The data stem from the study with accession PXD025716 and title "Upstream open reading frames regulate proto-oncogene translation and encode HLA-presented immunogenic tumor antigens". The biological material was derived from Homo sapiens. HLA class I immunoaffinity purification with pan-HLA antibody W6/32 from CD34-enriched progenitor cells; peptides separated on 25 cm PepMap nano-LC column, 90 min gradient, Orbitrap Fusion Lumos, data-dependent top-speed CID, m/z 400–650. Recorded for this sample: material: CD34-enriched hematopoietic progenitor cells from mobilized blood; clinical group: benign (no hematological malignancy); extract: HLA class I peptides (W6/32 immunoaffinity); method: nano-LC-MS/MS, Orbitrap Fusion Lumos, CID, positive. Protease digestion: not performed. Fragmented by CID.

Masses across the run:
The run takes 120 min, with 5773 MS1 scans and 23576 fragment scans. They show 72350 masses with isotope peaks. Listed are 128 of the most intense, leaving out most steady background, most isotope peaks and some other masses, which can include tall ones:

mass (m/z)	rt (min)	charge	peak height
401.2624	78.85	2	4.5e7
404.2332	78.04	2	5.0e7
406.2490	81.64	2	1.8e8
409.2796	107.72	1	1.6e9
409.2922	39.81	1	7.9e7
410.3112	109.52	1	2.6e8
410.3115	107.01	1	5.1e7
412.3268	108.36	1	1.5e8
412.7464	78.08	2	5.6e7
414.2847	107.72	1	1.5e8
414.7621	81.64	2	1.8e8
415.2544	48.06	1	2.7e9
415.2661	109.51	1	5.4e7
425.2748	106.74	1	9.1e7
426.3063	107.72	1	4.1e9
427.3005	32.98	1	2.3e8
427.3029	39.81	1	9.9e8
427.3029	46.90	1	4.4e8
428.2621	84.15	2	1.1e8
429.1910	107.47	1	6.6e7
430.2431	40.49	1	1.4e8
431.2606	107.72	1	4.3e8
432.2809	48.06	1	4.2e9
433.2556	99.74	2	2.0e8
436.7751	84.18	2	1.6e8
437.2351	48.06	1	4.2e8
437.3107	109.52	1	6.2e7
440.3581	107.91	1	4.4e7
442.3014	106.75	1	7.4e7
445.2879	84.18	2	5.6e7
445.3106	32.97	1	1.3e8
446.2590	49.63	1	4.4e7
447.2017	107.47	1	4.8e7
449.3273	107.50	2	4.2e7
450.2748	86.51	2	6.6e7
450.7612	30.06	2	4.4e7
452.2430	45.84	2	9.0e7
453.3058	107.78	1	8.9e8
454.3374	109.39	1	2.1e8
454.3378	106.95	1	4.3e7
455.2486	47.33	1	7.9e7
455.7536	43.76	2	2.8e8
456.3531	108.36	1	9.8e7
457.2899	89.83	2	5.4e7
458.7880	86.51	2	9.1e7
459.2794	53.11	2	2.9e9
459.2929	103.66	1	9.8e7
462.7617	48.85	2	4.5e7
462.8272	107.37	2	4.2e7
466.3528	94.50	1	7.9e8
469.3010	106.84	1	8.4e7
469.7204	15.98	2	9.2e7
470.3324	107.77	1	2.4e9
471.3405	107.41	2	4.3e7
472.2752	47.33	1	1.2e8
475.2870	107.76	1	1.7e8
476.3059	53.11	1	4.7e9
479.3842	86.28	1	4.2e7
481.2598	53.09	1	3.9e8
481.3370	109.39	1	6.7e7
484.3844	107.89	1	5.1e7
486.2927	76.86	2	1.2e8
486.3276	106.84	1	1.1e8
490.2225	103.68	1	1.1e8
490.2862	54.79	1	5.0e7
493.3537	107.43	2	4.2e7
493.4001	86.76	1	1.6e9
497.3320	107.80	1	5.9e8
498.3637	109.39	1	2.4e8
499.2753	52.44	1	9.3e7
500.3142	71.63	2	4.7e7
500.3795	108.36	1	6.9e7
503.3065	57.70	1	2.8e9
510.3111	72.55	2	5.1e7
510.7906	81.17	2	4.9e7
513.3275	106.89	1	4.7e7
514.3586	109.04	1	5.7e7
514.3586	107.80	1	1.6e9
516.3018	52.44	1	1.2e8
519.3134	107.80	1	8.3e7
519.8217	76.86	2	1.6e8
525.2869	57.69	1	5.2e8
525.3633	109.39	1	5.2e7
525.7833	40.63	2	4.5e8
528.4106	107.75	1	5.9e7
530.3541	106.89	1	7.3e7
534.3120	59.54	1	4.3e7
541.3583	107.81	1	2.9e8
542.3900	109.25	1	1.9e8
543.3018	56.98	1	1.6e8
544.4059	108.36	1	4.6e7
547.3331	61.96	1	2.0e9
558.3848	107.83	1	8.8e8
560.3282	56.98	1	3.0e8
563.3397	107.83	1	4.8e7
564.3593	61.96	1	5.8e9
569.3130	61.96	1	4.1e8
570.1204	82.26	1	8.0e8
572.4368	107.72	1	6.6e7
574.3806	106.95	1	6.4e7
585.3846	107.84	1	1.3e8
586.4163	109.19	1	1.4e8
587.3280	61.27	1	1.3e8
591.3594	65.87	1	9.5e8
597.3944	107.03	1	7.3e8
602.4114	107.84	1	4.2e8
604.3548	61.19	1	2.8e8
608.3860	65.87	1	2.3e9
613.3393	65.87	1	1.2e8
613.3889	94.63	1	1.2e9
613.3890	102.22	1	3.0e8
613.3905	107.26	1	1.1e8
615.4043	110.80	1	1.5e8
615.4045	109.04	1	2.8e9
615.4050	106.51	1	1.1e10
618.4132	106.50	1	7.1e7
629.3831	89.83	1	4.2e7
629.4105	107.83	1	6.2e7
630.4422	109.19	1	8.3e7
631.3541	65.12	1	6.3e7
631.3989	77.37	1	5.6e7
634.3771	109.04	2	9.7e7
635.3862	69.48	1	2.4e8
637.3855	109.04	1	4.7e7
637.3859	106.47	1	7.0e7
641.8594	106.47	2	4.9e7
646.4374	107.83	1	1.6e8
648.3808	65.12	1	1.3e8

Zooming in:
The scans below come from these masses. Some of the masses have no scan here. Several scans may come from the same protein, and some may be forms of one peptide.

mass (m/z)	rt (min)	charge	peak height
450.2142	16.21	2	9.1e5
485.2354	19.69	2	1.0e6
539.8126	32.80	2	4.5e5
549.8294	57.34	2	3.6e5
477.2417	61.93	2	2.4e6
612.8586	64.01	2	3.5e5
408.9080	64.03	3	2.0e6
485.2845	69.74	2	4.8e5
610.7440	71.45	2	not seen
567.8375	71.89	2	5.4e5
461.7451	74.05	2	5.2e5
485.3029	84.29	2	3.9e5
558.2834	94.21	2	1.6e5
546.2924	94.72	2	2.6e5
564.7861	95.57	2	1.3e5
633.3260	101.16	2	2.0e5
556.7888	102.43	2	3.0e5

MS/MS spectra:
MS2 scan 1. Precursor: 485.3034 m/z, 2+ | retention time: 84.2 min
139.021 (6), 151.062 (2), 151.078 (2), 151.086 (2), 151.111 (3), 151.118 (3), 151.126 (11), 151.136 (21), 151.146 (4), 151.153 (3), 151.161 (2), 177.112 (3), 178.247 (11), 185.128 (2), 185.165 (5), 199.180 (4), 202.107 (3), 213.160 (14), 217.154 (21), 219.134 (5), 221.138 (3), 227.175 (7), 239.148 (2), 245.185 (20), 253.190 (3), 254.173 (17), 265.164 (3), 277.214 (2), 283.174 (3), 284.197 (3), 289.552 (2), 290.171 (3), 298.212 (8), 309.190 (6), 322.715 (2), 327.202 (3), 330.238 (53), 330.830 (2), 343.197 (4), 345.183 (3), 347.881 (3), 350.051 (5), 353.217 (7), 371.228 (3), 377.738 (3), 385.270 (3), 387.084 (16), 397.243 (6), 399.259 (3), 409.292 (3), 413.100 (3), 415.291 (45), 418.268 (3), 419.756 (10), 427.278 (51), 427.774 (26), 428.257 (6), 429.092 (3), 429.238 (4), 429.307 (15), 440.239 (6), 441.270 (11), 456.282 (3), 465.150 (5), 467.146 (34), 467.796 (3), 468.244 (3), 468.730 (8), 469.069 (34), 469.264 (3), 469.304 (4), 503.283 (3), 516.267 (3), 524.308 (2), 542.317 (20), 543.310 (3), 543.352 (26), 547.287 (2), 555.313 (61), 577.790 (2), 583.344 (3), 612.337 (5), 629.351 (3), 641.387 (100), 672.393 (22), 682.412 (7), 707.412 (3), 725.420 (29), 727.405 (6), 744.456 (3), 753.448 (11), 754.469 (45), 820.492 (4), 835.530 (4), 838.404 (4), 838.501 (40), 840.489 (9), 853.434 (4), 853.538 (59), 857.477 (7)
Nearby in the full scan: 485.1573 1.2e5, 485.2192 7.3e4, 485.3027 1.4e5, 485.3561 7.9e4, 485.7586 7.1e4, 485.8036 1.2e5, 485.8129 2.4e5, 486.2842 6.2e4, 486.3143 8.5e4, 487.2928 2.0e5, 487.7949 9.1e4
Labelled peaks: 245.185 is y2 +LL, 415.291 is y4 +GI, 543.352 is y6 +GA, 672.393 is y7 +E, 185.128 is b2 +AL, 298.212 is b3 +I, 555.313 is b6 +EGA, 612.337 is b7 +G, 725.420 is b8 +I, 838.501 is b9 +L, 227.175 is y2-H2O, 707.412 is b8-H2O, 820.492 is b9-H2O, 284.197 is GIL internal
Proposed peptide: ALIEGAGILL (very high)
From: Mitochondrial import inner membrane translocase subunit Tim17-A (TIMM17A, Q99595)

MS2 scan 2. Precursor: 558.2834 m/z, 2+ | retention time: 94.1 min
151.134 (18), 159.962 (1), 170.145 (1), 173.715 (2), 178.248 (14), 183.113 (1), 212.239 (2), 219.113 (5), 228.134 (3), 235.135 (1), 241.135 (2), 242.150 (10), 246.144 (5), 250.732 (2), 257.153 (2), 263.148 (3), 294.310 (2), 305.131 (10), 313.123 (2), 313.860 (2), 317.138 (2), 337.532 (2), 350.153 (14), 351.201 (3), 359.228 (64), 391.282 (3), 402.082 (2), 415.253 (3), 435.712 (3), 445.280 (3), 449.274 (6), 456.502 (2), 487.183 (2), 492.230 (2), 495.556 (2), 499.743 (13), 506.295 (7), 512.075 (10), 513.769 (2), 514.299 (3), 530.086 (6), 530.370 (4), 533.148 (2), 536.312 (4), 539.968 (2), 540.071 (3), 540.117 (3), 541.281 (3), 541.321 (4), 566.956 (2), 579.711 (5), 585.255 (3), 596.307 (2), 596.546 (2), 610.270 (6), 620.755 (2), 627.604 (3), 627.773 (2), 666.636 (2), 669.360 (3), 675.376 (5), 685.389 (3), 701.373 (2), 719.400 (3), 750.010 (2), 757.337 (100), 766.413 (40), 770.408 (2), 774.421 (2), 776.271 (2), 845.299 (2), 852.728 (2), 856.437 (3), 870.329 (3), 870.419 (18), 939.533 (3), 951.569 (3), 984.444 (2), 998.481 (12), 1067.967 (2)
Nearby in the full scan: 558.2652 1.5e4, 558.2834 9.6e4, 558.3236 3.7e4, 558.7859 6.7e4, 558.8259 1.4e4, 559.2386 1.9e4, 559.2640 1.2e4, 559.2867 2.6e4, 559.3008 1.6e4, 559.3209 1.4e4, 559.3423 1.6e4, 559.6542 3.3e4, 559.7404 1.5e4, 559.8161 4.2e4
Labelled peaks: 246.144 is y2 +QV, 359.228 is y3 +I, 506.295 is y4 +F, 669.360 is y5 +Y, 766.413 is y6 +P, 219.113 is b2 +FA, 350.153 is b3 +M, 610.270 is b5 +PY, 757.337 is b6 +F, 870.419 is b7 +I, 998.481 is b8 +Q, 228.134 is y2-H2O, 242.150 is IQ internal
Proposed peptide: FAMPYFIQV (very high)
From: Clathrin heavy chain 1 (CLTC, Q00610)

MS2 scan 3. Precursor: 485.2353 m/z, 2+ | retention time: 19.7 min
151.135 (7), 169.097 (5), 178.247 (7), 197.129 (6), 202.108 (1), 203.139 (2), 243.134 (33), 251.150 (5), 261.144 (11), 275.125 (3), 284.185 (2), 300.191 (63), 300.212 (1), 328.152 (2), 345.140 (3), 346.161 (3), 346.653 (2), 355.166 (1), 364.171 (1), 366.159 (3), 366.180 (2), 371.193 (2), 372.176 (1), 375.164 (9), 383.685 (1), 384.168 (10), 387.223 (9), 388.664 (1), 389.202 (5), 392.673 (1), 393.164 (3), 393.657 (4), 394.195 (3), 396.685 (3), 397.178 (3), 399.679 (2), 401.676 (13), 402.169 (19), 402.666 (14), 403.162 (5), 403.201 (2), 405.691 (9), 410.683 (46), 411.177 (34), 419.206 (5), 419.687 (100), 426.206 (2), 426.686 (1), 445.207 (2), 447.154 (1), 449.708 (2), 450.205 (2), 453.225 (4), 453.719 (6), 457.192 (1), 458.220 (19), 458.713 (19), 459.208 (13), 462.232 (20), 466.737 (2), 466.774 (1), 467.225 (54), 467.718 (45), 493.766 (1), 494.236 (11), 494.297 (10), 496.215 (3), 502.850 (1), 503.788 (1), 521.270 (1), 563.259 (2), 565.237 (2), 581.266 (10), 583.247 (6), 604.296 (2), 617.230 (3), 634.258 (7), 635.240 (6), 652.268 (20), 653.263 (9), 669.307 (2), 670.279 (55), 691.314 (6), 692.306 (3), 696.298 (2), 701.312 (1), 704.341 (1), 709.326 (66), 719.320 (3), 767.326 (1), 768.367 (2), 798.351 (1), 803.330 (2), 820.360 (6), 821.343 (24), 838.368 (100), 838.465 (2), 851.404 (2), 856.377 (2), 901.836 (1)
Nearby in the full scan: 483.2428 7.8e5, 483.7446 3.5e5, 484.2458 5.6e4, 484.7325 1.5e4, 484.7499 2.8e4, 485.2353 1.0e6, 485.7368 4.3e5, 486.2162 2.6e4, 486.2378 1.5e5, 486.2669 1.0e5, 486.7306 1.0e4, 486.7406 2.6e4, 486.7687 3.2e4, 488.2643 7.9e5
Labelled peaks: 261.144 is y2 +EL, 389.202 is y3 +Q, 604.296 is y5 +QS, 719.320 is y6 +D, 856.377 is y7 +H, 251.150 is b2 +LH, 366.180 is b3 +D, 494.236 is b4 +Q, 581.266 is b5 +S, 709.326 is b6 +Q, 355.166 is b6(2+), 838.368 is b7 +E, 419.687 is b7(2+), 243.134 is y2-H2O, 371.193 is y3-H2O, 372.176 is y3-NH3, 458.220 is y4-H2O, 459.208 is y4-NH3, 701.312 is y6-H2O, 563.259 is b5-H2O, 691.314 is b6-H2O, 692.306 is b6-NH3, 346.161 is b6-H2O(2+), 346.653 is b6-NH3(2+), 820.360 is b7-H2O, 821.343 is b7-NH3, 410.683 is b7-H2O(2+), 411.177 is b7-NH3(2+), 345.140 is SQE internal
Proposed peptide: LHDQSQEL (very high)
From: HAUS augmin-like complex subunit 5 (HAUS5, O94927)
Probably co-isolated: QHETSSPAL [z=2] - 203.139 is y2, 300.191 is y3, 387.223 is y4, 496.215 is b4, 583.247 is b5, 670.279 is b6, 704.341 is y7, 767.326 is b7

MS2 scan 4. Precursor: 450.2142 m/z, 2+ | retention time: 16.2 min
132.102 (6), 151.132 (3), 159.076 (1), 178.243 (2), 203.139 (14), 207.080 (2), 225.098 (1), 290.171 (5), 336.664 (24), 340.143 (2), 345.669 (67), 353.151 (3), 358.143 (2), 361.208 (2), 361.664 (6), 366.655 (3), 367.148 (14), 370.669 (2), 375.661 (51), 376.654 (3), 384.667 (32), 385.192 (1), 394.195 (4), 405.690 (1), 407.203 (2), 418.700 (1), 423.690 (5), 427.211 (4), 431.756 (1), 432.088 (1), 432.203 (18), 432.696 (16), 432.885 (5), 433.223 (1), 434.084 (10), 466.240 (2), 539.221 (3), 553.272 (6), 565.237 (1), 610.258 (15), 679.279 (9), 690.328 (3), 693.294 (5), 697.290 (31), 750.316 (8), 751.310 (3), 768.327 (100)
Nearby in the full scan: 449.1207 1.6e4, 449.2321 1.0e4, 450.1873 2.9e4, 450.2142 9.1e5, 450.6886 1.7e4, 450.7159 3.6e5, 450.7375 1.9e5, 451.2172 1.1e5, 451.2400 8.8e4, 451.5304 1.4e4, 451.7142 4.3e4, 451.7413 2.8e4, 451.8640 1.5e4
Labelled peaks: 132.102 is y1 +L, 203.139 is y2 +A, 290.171 is y3 +S, 361.208 is y4 +A, 539.221 is b5, 610.258 is b6 +A, 697.290 is b7 +S, 768.327 is b8 +A, 384.667 is b8(2+), 679.279 is b7-H2O, 340.143 is b7-H2O(2+), 750.316 is b8-H2O, 375.661 is b8-H2O(2+), 159.076 is AS internal
Proposed peptide: THANDASAL (very high)
From: Exportin-2 (CSE1L, P55060)

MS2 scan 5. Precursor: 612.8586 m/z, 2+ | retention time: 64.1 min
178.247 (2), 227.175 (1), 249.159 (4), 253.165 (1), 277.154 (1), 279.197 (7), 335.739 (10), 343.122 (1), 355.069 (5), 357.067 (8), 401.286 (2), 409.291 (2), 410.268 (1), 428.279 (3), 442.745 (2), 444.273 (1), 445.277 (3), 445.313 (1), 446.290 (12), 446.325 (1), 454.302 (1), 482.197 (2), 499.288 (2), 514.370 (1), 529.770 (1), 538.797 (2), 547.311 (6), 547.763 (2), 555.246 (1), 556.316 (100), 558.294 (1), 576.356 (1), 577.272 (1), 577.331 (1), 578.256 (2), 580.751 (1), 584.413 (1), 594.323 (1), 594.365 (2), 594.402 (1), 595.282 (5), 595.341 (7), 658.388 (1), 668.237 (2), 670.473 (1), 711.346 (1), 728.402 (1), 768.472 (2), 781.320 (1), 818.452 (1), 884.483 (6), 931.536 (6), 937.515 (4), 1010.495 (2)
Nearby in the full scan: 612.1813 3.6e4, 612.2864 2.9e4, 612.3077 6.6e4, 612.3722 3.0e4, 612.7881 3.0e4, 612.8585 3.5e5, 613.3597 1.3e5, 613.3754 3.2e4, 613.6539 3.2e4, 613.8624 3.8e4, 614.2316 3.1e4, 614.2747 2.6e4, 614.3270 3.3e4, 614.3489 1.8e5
Labelled peaks: 401.286 is y3 +LRI, 514.370 is y4 +L, 670.473 is y5 +R, 335.739 is y5(2+), 277.154 is b2 +YL, 555.246 is b4 +YD, 711.346 is b5 +R, 937.515 is b7 +LL, 547.311 is b8(2+) +R, 768.472 is y6-NH3, 931.536 is y7-NH3, 538.797 is b8-NH3(2+), 249.159 is a2
Proposed peptide: YLYDRLLRI (high)
From: DNA replication complex GINS protein PSF1 (GINS1, Q14691)

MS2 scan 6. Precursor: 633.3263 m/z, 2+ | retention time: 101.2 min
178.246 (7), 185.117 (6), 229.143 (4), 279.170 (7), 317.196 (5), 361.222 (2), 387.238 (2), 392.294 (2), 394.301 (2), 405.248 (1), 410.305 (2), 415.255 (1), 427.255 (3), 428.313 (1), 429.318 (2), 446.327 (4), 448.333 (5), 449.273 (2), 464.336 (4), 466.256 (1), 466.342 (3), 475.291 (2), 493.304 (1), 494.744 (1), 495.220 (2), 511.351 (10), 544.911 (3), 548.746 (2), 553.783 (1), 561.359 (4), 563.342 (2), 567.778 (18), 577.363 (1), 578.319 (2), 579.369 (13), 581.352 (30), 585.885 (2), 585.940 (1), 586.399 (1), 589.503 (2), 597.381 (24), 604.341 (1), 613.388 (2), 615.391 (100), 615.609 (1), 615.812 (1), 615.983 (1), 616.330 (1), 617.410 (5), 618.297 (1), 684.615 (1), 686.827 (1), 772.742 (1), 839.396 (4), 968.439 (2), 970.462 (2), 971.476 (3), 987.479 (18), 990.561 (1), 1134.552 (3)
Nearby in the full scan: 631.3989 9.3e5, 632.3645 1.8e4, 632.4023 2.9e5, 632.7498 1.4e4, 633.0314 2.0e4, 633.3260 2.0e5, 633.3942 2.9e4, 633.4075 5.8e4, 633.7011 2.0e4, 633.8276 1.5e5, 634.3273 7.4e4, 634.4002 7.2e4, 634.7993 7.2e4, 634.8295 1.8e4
Labelled peaks: 279.170 is y2 +FL, 449.273 is y4 +GL, 578.319 is y5 +E, 839.396 is y7 +NM(+15.99), 968.439 is y8 +E, 427.255 is b4, 987.479 is b9, 1134.552 is b10 +F, 970.462 is b9-NH3
Proposed peptide: ALLENM(+15.99)EGLFL (high)
From: Coatomer subunit zeta-1 (COPZ1, P61923)

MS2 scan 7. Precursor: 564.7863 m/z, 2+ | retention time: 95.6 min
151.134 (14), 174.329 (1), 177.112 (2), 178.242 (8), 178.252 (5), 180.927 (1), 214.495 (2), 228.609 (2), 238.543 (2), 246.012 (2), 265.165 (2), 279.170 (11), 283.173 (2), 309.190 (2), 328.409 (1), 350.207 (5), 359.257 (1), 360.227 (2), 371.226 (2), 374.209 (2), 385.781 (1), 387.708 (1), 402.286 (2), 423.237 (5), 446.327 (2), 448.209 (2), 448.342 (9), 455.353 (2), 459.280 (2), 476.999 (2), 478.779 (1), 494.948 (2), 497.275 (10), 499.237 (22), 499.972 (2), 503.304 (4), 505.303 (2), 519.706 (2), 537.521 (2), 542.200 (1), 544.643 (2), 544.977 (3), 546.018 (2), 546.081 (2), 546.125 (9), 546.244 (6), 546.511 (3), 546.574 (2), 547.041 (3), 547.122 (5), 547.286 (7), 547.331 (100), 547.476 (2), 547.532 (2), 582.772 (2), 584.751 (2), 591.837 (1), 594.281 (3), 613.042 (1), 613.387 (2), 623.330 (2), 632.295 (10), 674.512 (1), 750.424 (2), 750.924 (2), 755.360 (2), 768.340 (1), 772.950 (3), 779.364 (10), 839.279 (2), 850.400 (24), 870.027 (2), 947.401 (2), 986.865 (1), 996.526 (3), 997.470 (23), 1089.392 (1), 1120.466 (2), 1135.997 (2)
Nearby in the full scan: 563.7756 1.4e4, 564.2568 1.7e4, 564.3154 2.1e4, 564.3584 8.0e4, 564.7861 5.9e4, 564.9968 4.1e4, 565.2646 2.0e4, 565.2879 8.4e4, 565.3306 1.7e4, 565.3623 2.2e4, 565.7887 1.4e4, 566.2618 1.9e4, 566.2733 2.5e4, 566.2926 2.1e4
Labelled peaks: 279.170 is y2 +FL, 350.207 is y3 +A, 497.275 is y4 +F, 755.360 is y6 +EE, 374.209 is b3 +LLM(+15.99), 632.295 is b5 +EE, 779.364 is b6 +F, 850.400 is b7 +A, 997.470 is b8 +F
Proposed peptide: LLM(+15.99)EEFAFL (very high)
From: Biliverdin reductase A (BLVRA, P53004)

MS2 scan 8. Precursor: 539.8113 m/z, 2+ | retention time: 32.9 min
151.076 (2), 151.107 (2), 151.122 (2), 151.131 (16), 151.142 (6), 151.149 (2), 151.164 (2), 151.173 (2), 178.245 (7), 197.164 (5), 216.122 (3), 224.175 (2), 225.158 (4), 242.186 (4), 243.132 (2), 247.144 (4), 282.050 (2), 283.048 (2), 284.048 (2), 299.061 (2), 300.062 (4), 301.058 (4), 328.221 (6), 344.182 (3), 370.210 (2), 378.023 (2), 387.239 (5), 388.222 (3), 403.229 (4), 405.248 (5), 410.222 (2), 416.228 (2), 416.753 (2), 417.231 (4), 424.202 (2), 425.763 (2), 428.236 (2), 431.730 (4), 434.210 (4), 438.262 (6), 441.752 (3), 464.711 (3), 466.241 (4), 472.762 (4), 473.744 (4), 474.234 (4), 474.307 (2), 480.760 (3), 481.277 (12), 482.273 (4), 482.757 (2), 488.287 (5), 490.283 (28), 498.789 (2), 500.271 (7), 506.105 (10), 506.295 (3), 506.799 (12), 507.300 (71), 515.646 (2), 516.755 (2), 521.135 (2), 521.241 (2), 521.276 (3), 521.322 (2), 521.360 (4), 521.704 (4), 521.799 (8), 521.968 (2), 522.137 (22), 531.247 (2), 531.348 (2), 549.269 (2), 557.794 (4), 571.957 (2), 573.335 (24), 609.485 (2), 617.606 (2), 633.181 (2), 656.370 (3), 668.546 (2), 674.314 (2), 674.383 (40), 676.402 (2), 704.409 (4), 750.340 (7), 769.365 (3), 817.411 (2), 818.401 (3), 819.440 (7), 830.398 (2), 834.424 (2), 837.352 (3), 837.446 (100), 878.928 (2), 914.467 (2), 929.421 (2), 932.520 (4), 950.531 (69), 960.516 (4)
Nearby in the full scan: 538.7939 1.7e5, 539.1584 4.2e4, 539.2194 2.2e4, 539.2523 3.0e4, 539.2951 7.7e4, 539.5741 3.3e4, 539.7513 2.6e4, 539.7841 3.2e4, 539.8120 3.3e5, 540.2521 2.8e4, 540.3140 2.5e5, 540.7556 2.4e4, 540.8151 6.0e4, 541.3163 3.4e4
Labelled peaks: 674.383 is y6, 837.446 is y7 +Y, 950.531 is y8 +L, 242.186 is b2 +KL, 704.409 is b6, 819.440 is b7 +D, 410.222 is b7(2+), 656.370 is y6-H2O, 932.520 is y8-H2O, 224.175 is b2-H2O, 225.158 is b2-NH3, 387.239 is b3-H2O, 388.222 is b3-NH3
Proposed peptide: KLYGEIDKL (very high)
From: Cilium assembly protein DZIP1L (DZIP1L, Q8IYY4)

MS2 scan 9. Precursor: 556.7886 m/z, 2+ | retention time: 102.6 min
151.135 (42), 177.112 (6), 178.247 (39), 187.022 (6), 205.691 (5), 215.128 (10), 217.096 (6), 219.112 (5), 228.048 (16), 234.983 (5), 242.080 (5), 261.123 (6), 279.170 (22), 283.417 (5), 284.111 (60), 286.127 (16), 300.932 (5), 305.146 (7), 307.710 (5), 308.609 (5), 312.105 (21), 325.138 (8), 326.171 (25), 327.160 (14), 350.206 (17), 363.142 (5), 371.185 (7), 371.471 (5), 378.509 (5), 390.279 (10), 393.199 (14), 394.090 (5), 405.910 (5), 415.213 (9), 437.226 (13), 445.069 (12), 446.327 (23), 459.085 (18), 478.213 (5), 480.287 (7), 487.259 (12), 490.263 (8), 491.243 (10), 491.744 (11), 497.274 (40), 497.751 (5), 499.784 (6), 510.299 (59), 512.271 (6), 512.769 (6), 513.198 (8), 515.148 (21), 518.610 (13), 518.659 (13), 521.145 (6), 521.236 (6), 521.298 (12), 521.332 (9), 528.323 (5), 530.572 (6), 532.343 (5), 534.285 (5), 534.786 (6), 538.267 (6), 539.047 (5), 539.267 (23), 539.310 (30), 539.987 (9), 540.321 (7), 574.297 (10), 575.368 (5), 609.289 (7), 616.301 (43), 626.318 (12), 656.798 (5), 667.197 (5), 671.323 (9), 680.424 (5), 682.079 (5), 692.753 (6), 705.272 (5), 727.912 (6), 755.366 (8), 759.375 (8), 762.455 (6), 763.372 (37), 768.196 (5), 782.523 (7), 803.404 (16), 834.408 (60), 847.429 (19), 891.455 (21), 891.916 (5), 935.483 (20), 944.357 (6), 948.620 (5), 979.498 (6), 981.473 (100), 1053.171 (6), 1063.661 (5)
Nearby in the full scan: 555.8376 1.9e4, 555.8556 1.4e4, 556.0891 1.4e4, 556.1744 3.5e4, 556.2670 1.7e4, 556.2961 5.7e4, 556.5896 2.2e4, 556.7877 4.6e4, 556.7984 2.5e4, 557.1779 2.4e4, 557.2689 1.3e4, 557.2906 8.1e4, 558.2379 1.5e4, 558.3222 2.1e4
Relative to scan 7, the neutral mass is about 16.00 Da lighter. Recurring here: that scan's y2, y3, y4 and y6. Shifted by that mass: that scan's b5 to 616.301, b6 to 763.372, b7 to 834.408, b8 to 981.473.
Labelled peaks: 279.170 is y2 +FL, 350.206 is y3 +A, 497.274 is y4 +F, 626.318 is y5 +E, 755.366 is y6 +E, 487.259 is b4, 616.301 is b5 +E, 763.372 is b6 +F, 834.408 is b7 +A, 981.473 is b8 +F
Proposed peptide: LLMEEFAFL (very high)
From: Biliverdin reductase A (BLVRA, P53004)

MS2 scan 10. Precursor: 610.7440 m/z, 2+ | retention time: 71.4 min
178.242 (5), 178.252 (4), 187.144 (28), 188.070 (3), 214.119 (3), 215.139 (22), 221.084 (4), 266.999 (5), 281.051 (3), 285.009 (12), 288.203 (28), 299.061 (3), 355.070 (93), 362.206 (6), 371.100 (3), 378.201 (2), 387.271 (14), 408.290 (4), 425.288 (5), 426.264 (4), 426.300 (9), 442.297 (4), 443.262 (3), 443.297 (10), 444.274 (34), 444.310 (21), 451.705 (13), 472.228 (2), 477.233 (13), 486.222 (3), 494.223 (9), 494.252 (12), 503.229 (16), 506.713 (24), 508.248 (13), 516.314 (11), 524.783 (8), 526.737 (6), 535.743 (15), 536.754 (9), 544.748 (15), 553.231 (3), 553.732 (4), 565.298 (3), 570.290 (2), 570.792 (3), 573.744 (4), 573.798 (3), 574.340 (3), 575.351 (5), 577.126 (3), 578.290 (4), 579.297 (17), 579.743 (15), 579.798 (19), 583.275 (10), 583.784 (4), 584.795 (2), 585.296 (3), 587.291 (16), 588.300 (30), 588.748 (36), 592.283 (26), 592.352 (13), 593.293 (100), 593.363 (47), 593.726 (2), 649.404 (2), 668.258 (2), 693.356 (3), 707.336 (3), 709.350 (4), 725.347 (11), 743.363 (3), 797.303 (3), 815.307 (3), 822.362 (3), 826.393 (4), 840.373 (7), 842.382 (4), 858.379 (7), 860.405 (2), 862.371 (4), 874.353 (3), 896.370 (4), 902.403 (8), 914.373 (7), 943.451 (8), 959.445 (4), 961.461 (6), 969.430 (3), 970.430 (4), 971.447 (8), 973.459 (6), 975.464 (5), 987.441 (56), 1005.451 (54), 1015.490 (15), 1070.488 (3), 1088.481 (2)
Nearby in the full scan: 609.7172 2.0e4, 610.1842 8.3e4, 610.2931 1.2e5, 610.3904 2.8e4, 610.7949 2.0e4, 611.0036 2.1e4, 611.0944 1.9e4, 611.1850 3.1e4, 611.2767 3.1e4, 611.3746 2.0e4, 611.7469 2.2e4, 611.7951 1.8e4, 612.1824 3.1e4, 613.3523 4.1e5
Labelled peaks: none
Proposed peptide: unassigned

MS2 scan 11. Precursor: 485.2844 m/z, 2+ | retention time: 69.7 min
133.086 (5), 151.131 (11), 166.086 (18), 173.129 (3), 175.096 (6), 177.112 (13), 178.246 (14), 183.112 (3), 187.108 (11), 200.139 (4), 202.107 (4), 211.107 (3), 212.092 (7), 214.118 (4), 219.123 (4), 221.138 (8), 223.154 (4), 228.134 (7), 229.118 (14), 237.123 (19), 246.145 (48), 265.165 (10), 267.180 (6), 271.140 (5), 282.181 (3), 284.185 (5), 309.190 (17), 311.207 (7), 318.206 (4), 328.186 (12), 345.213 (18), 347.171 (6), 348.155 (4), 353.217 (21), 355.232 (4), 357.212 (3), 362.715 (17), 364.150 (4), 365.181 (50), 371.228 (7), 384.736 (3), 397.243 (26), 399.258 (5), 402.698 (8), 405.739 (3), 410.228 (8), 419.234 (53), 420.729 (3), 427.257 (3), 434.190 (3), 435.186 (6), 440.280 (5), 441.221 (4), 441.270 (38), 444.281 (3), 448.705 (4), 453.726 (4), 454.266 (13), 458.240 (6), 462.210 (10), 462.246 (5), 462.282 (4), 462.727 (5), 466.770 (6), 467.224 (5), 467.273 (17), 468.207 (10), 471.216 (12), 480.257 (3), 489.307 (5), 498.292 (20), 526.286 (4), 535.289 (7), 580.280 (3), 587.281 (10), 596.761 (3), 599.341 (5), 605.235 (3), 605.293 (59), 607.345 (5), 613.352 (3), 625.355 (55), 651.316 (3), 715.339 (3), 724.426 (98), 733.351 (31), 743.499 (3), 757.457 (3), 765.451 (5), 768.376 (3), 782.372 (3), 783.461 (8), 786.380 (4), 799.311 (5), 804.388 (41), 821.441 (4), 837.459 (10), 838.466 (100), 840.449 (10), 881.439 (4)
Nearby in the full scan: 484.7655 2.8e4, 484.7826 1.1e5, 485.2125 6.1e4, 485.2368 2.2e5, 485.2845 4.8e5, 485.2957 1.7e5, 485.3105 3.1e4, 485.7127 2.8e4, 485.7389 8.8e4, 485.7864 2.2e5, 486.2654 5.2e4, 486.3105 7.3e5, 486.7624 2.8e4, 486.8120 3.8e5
Labelled peaks: 246.145 is y2 +NL, 345.213 is y3 +V, 444.281 is y4 +V, 526.286 is b5, 625.355 is b6 +V, 724.426 is b7 +V, 838.466 is b8 +N, 228.134 is y2-H2O, 229.118 is y2-NH3, 328.186 is y3-NH3, 427.257 is y4-NH3, 607.345 is b6-H2O, 821.441 is b8-NH3, 498.292 is a5
Proposed peptide: IPVDTVVNL (very high)
From: Fatty acyl-CoA reductase 2 (FAR2, Q96K12)
Probably co-isolated: TFDAGLQAF [z=2] - 166.086 is y1, 237.123 is y2, 364.150 is b3, 365.181 is y3, 435.186 is b4, 535.289 is y5, 605.293 is b6, 733.351 is b7, 804.388 is b8

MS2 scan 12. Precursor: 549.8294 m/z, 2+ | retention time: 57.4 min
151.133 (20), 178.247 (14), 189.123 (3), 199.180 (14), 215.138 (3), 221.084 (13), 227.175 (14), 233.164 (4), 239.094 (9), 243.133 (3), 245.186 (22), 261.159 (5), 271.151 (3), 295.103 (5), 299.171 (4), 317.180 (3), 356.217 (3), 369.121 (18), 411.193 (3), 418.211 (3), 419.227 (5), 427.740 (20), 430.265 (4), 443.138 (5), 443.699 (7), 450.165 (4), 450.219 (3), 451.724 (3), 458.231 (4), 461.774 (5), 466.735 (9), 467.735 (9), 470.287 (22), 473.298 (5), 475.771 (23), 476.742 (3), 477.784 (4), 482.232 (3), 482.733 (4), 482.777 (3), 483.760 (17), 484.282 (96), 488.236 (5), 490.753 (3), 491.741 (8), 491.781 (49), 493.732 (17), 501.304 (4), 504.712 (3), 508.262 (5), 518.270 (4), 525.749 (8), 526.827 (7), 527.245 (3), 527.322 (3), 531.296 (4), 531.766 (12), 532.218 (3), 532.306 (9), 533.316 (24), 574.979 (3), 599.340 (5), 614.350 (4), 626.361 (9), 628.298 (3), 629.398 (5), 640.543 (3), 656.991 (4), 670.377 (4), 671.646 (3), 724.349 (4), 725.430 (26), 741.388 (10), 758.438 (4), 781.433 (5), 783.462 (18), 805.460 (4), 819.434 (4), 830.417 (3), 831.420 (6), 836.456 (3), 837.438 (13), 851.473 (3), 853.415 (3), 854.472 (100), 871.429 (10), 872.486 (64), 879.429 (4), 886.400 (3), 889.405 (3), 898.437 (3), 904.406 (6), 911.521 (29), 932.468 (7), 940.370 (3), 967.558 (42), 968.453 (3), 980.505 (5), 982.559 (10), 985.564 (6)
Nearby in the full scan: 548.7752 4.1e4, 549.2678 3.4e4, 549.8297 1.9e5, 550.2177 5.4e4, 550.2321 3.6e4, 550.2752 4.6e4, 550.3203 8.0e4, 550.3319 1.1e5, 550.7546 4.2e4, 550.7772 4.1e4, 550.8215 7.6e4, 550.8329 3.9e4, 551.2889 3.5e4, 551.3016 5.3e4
Labelled peaks: 245.186 is y2 +LL, 473.298 is y4 +VE, 629.398 is y5 +R, 758.438 is y6 +E, 872.486 is y7 +N, 985.564 is y8 +L, 227.175 is b2 +IL, 626.361 is b5 +NER, 725.430 is b6 +V, 854.472 is b7 +E, 427.740 is b7(2+), 967.558 is b8 +L, 484.282 is b8(2+), 356.217 is y3-H2O, 836.456 is b7-H2O, 837.438 is b7-NH3, 419.227 is b7-NH3(2+), 475.771 is b8-NH3(2+), 199.180 is a2, 215.138 is EL-CO internal, 243.133 is EL internal
Proposed peptide: ILNERVELL (very high)
From: Nesprin-1 (SYNE1, Q8NF91)

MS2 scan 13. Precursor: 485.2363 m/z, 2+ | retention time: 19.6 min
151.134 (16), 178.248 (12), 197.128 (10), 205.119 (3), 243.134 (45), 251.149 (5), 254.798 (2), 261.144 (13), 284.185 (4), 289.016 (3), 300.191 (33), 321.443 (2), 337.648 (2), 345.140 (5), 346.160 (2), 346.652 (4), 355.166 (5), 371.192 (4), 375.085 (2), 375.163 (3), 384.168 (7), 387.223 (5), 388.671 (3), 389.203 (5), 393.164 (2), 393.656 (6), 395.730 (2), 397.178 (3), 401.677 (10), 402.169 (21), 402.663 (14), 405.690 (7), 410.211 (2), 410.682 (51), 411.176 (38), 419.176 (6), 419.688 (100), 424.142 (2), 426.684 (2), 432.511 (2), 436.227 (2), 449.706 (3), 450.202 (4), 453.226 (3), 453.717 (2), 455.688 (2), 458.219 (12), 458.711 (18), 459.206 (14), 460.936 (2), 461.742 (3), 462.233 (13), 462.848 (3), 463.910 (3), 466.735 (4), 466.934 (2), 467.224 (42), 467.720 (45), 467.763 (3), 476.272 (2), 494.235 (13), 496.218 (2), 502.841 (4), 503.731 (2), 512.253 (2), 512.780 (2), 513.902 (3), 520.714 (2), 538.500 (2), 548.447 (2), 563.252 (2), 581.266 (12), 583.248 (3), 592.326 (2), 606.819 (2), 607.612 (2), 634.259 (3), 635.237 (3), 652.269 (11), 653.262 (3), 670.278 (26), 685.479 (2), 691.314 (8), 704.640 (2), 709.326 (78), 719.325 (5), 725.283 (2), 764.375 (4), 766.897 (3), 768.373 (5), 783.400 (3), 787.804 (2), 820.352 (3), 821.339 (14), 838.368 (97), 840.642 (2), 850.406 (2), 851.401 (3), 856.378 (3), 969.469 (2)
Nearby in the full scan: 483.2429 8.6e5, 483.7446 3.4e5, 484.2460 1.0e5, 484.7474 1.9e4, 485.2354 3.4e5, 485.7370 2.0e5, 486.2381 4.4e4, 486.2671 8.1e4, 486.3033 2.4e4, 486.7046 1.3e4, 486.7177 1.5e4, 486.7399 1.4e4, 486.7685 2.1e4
Same precursor as scan 3 and at about the same time. Recurring here: scan 3's b6, b6(2+), b7, b7(2+), y2, y3, y6 and y7.
Labelled peaks: 261.144 is y2 +EL, 389.203 is y3 +Q, 719.325 is y6 +DQS, 856.378 is y7 +H, 251.149 is b2 +LH, 494.235 is b4 +DQ, 581.266 is b5 +S, 709.326 is b6 +Q, 355.166 is b6(2+), 838.368 is b7 +E, 419.688 is b7(2+), 243.134 is y2-H2O, 371.192 is y3-H2O, 458.219 is y4-H2O, 459.206 is y4-NH3, 563.252 is b5-H2O, 691.314 is b6-H2O, 346.160 is b6-H2O(2+), 346.652 is b6-NH3(2+), 820.352 is b7-H2O, 821.339 is b7-NH3, 410.682 is b7-H2O(2+), 411.176 is b7-NH3(2+), 345.140 is SQE internal
Proposed peptide: LHDQSQEL (very high)
From: HAUS augmin-like complex subunit 5 (HAUS5, O94927)
Probably co-isolated: QHETSSPAL [z=2] - 300.191 is y3, 387.223 is y4, 496.218 is b4, 583.248 is b5, 670.278 is b6

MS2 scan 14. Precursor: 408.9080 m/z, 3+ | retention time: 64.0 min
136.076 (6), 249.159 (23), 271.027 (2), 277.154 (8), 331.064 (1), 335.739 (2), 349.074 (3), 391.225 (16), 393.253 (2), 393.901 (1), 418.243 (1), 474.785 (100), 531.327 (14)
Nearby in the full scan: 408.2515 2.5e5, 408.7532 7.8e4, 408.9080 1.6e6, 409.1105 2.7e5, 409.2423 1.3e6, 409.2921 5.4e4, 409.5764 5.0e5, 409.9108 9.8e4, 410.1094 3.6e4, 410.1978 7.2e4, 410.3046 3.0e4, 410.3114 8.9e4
Labelled peaks: 335.739 is y5(2+), 393.253 is y6(2+) +D, 474.785 is y7(2+) +Y, 531.327 is y8(2+) +L, 277.154 is b2 +YL, 249.159 is a2, 136.076 is imm(Y)
Proposed peptide: YLYDRLLRI (very high)
From: DNA replication complex GINS protein PSF1 (GINS1, Q14691)

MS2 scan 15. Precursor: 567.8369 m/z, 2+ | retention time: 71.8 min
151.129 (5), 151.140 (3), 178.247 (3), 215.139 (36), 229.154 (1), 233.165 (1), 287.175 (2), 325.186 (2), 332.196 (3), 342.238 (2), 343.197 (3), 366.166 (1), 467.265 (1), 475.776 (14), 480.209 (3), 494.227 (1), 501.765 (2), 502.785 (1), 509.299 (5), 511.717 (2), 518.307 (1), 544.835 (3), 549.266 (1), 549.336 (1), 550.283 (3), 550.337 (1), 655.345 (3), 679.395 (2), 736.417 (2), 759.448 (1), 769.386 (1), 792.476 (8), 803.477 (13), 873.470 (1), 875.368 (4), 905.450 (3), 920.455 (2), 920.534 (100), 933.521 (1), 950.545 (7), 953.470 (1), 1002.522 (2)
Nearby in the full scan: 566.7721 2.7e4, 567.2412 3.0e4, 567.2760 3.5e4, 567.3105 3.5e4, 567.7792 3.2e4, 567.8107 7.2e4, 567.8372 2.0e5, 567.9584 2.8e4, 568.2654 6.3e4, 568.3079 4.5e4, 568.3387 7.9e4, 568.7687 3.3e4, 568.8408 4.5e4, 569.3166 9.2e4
Labelled peaks: 215.139 is y2 +PV, 343.197 is y3 +Q, 803.477 is y7, 950.545 is y8 +F, 475.776 is y8(2+), 332.196 is b3 +ALF, 679.395 is b6 +PHL, 792.476 is b7 +L, 920.534 is b8 +Q, 509.299 is b9(2+) +P, 325.186 is y3-H2O, 933.521 is y8-NH3, 467.265 is y8-NH3(2+)
Proposed peptide: ALFPHLLQPV (very high)
From: Exportin-2 (CSE1L, P55060)
Probably co-isolated: DPFPVVNPSY [z=2] - 366.166 is y3, 480.209 is y4, 655.345 is b6, 769.386 is b7, 953.470 is b9

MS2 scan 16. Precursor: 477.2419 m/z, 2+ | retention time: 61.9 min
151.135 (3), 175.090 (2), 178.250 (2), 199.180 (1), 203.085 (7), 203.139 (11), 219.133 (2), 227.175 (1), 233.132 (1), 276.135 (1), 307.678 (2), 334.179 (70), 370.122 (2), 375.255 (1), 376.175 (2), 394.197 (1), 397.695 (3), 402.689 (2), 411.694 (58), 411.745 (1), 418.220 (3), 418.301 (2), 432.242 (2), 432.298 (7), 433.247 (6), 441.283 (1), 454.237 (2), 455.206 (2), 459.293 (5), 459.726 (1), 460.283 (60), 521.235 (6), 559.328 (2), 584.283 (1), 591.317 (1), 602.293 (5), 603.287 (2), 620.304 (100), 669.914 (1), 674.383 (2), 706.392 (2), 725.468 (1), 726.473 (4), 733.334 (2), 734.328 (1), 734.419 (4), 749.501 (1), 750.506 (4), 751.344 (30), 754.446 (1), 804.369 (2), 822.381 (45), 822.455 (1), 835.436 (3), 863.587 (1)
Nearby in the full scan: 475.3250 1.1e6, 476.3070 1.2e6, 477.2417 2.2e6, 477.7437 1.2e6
Labelled peaks: 203.139 is y2 +AL, 334.179 is y3 +M, 433.247 is y4 +V, 591.317 is y6 +SA, 276.135 is b2 +FQ, 521.235 is b5 +SSA, 620.304 is b6 +V, 751.344 is b7 +M, 822.381 is b8 +A, 602.293 is b6-H2O, 733.334 is b7-H2O, 804.369 is b8-H2O, 175.090 is MA-CO internal, 203.085 is MA internal
Proposed peptide: FQSSAVMAL (very high)
From: Histone H3.2 (H3C15, Q71DI3) (or a close relative)

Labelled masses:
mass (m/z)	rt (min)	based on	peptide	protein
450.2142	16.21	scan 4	THANDASAL	CSE1L
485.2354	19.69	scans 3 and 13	LHDQSQEL	HAUS5
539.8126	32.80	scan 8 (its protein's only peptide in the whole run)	KLYGEIDKL	DZIP1L (rests on one peptide)
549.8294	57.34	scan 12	ILNERVELL	SYNE1
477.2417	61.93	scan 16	FQSSAVMAL	H3C15 (or a close relative)
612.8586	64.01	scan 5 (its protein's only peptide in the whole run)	YLYDRLLRI	GINS1 (rests on one peptide)
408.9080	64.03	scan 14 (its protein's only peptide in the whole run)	YLYDRLLRI	GINS1 (rests on one peptide)
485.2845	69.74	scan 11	IPVDTVVNL	FAR2
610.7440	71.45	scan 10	not assigned	-
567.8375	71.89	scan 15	ALFPHLLQPV	CSE1L
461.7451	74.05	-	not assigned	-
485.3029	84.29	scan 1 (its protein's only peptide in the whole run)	ALIEGAGILL	TIMM17A (rests on one peptide)
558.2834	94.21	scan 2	FAMPYFIQV	CLTC
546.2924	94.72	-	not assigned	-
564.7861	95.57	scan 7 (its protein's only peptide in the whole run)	LLM(+15.99)EEFAFL	BLVRA (rests on one peptide)
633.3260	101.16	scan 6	ALLENM(+15.99)EGLFL	COPZ1
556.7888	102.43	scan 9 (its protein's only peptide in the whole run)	LLMEEFAFL	BLVRA (rests on one peptide)

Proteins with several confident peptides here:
- Scans 4 and 15: 2 peptides of Exportin-2 (CSE1L, P55060). These scans cover residues 197-205 and 684-693 of its 971 residues.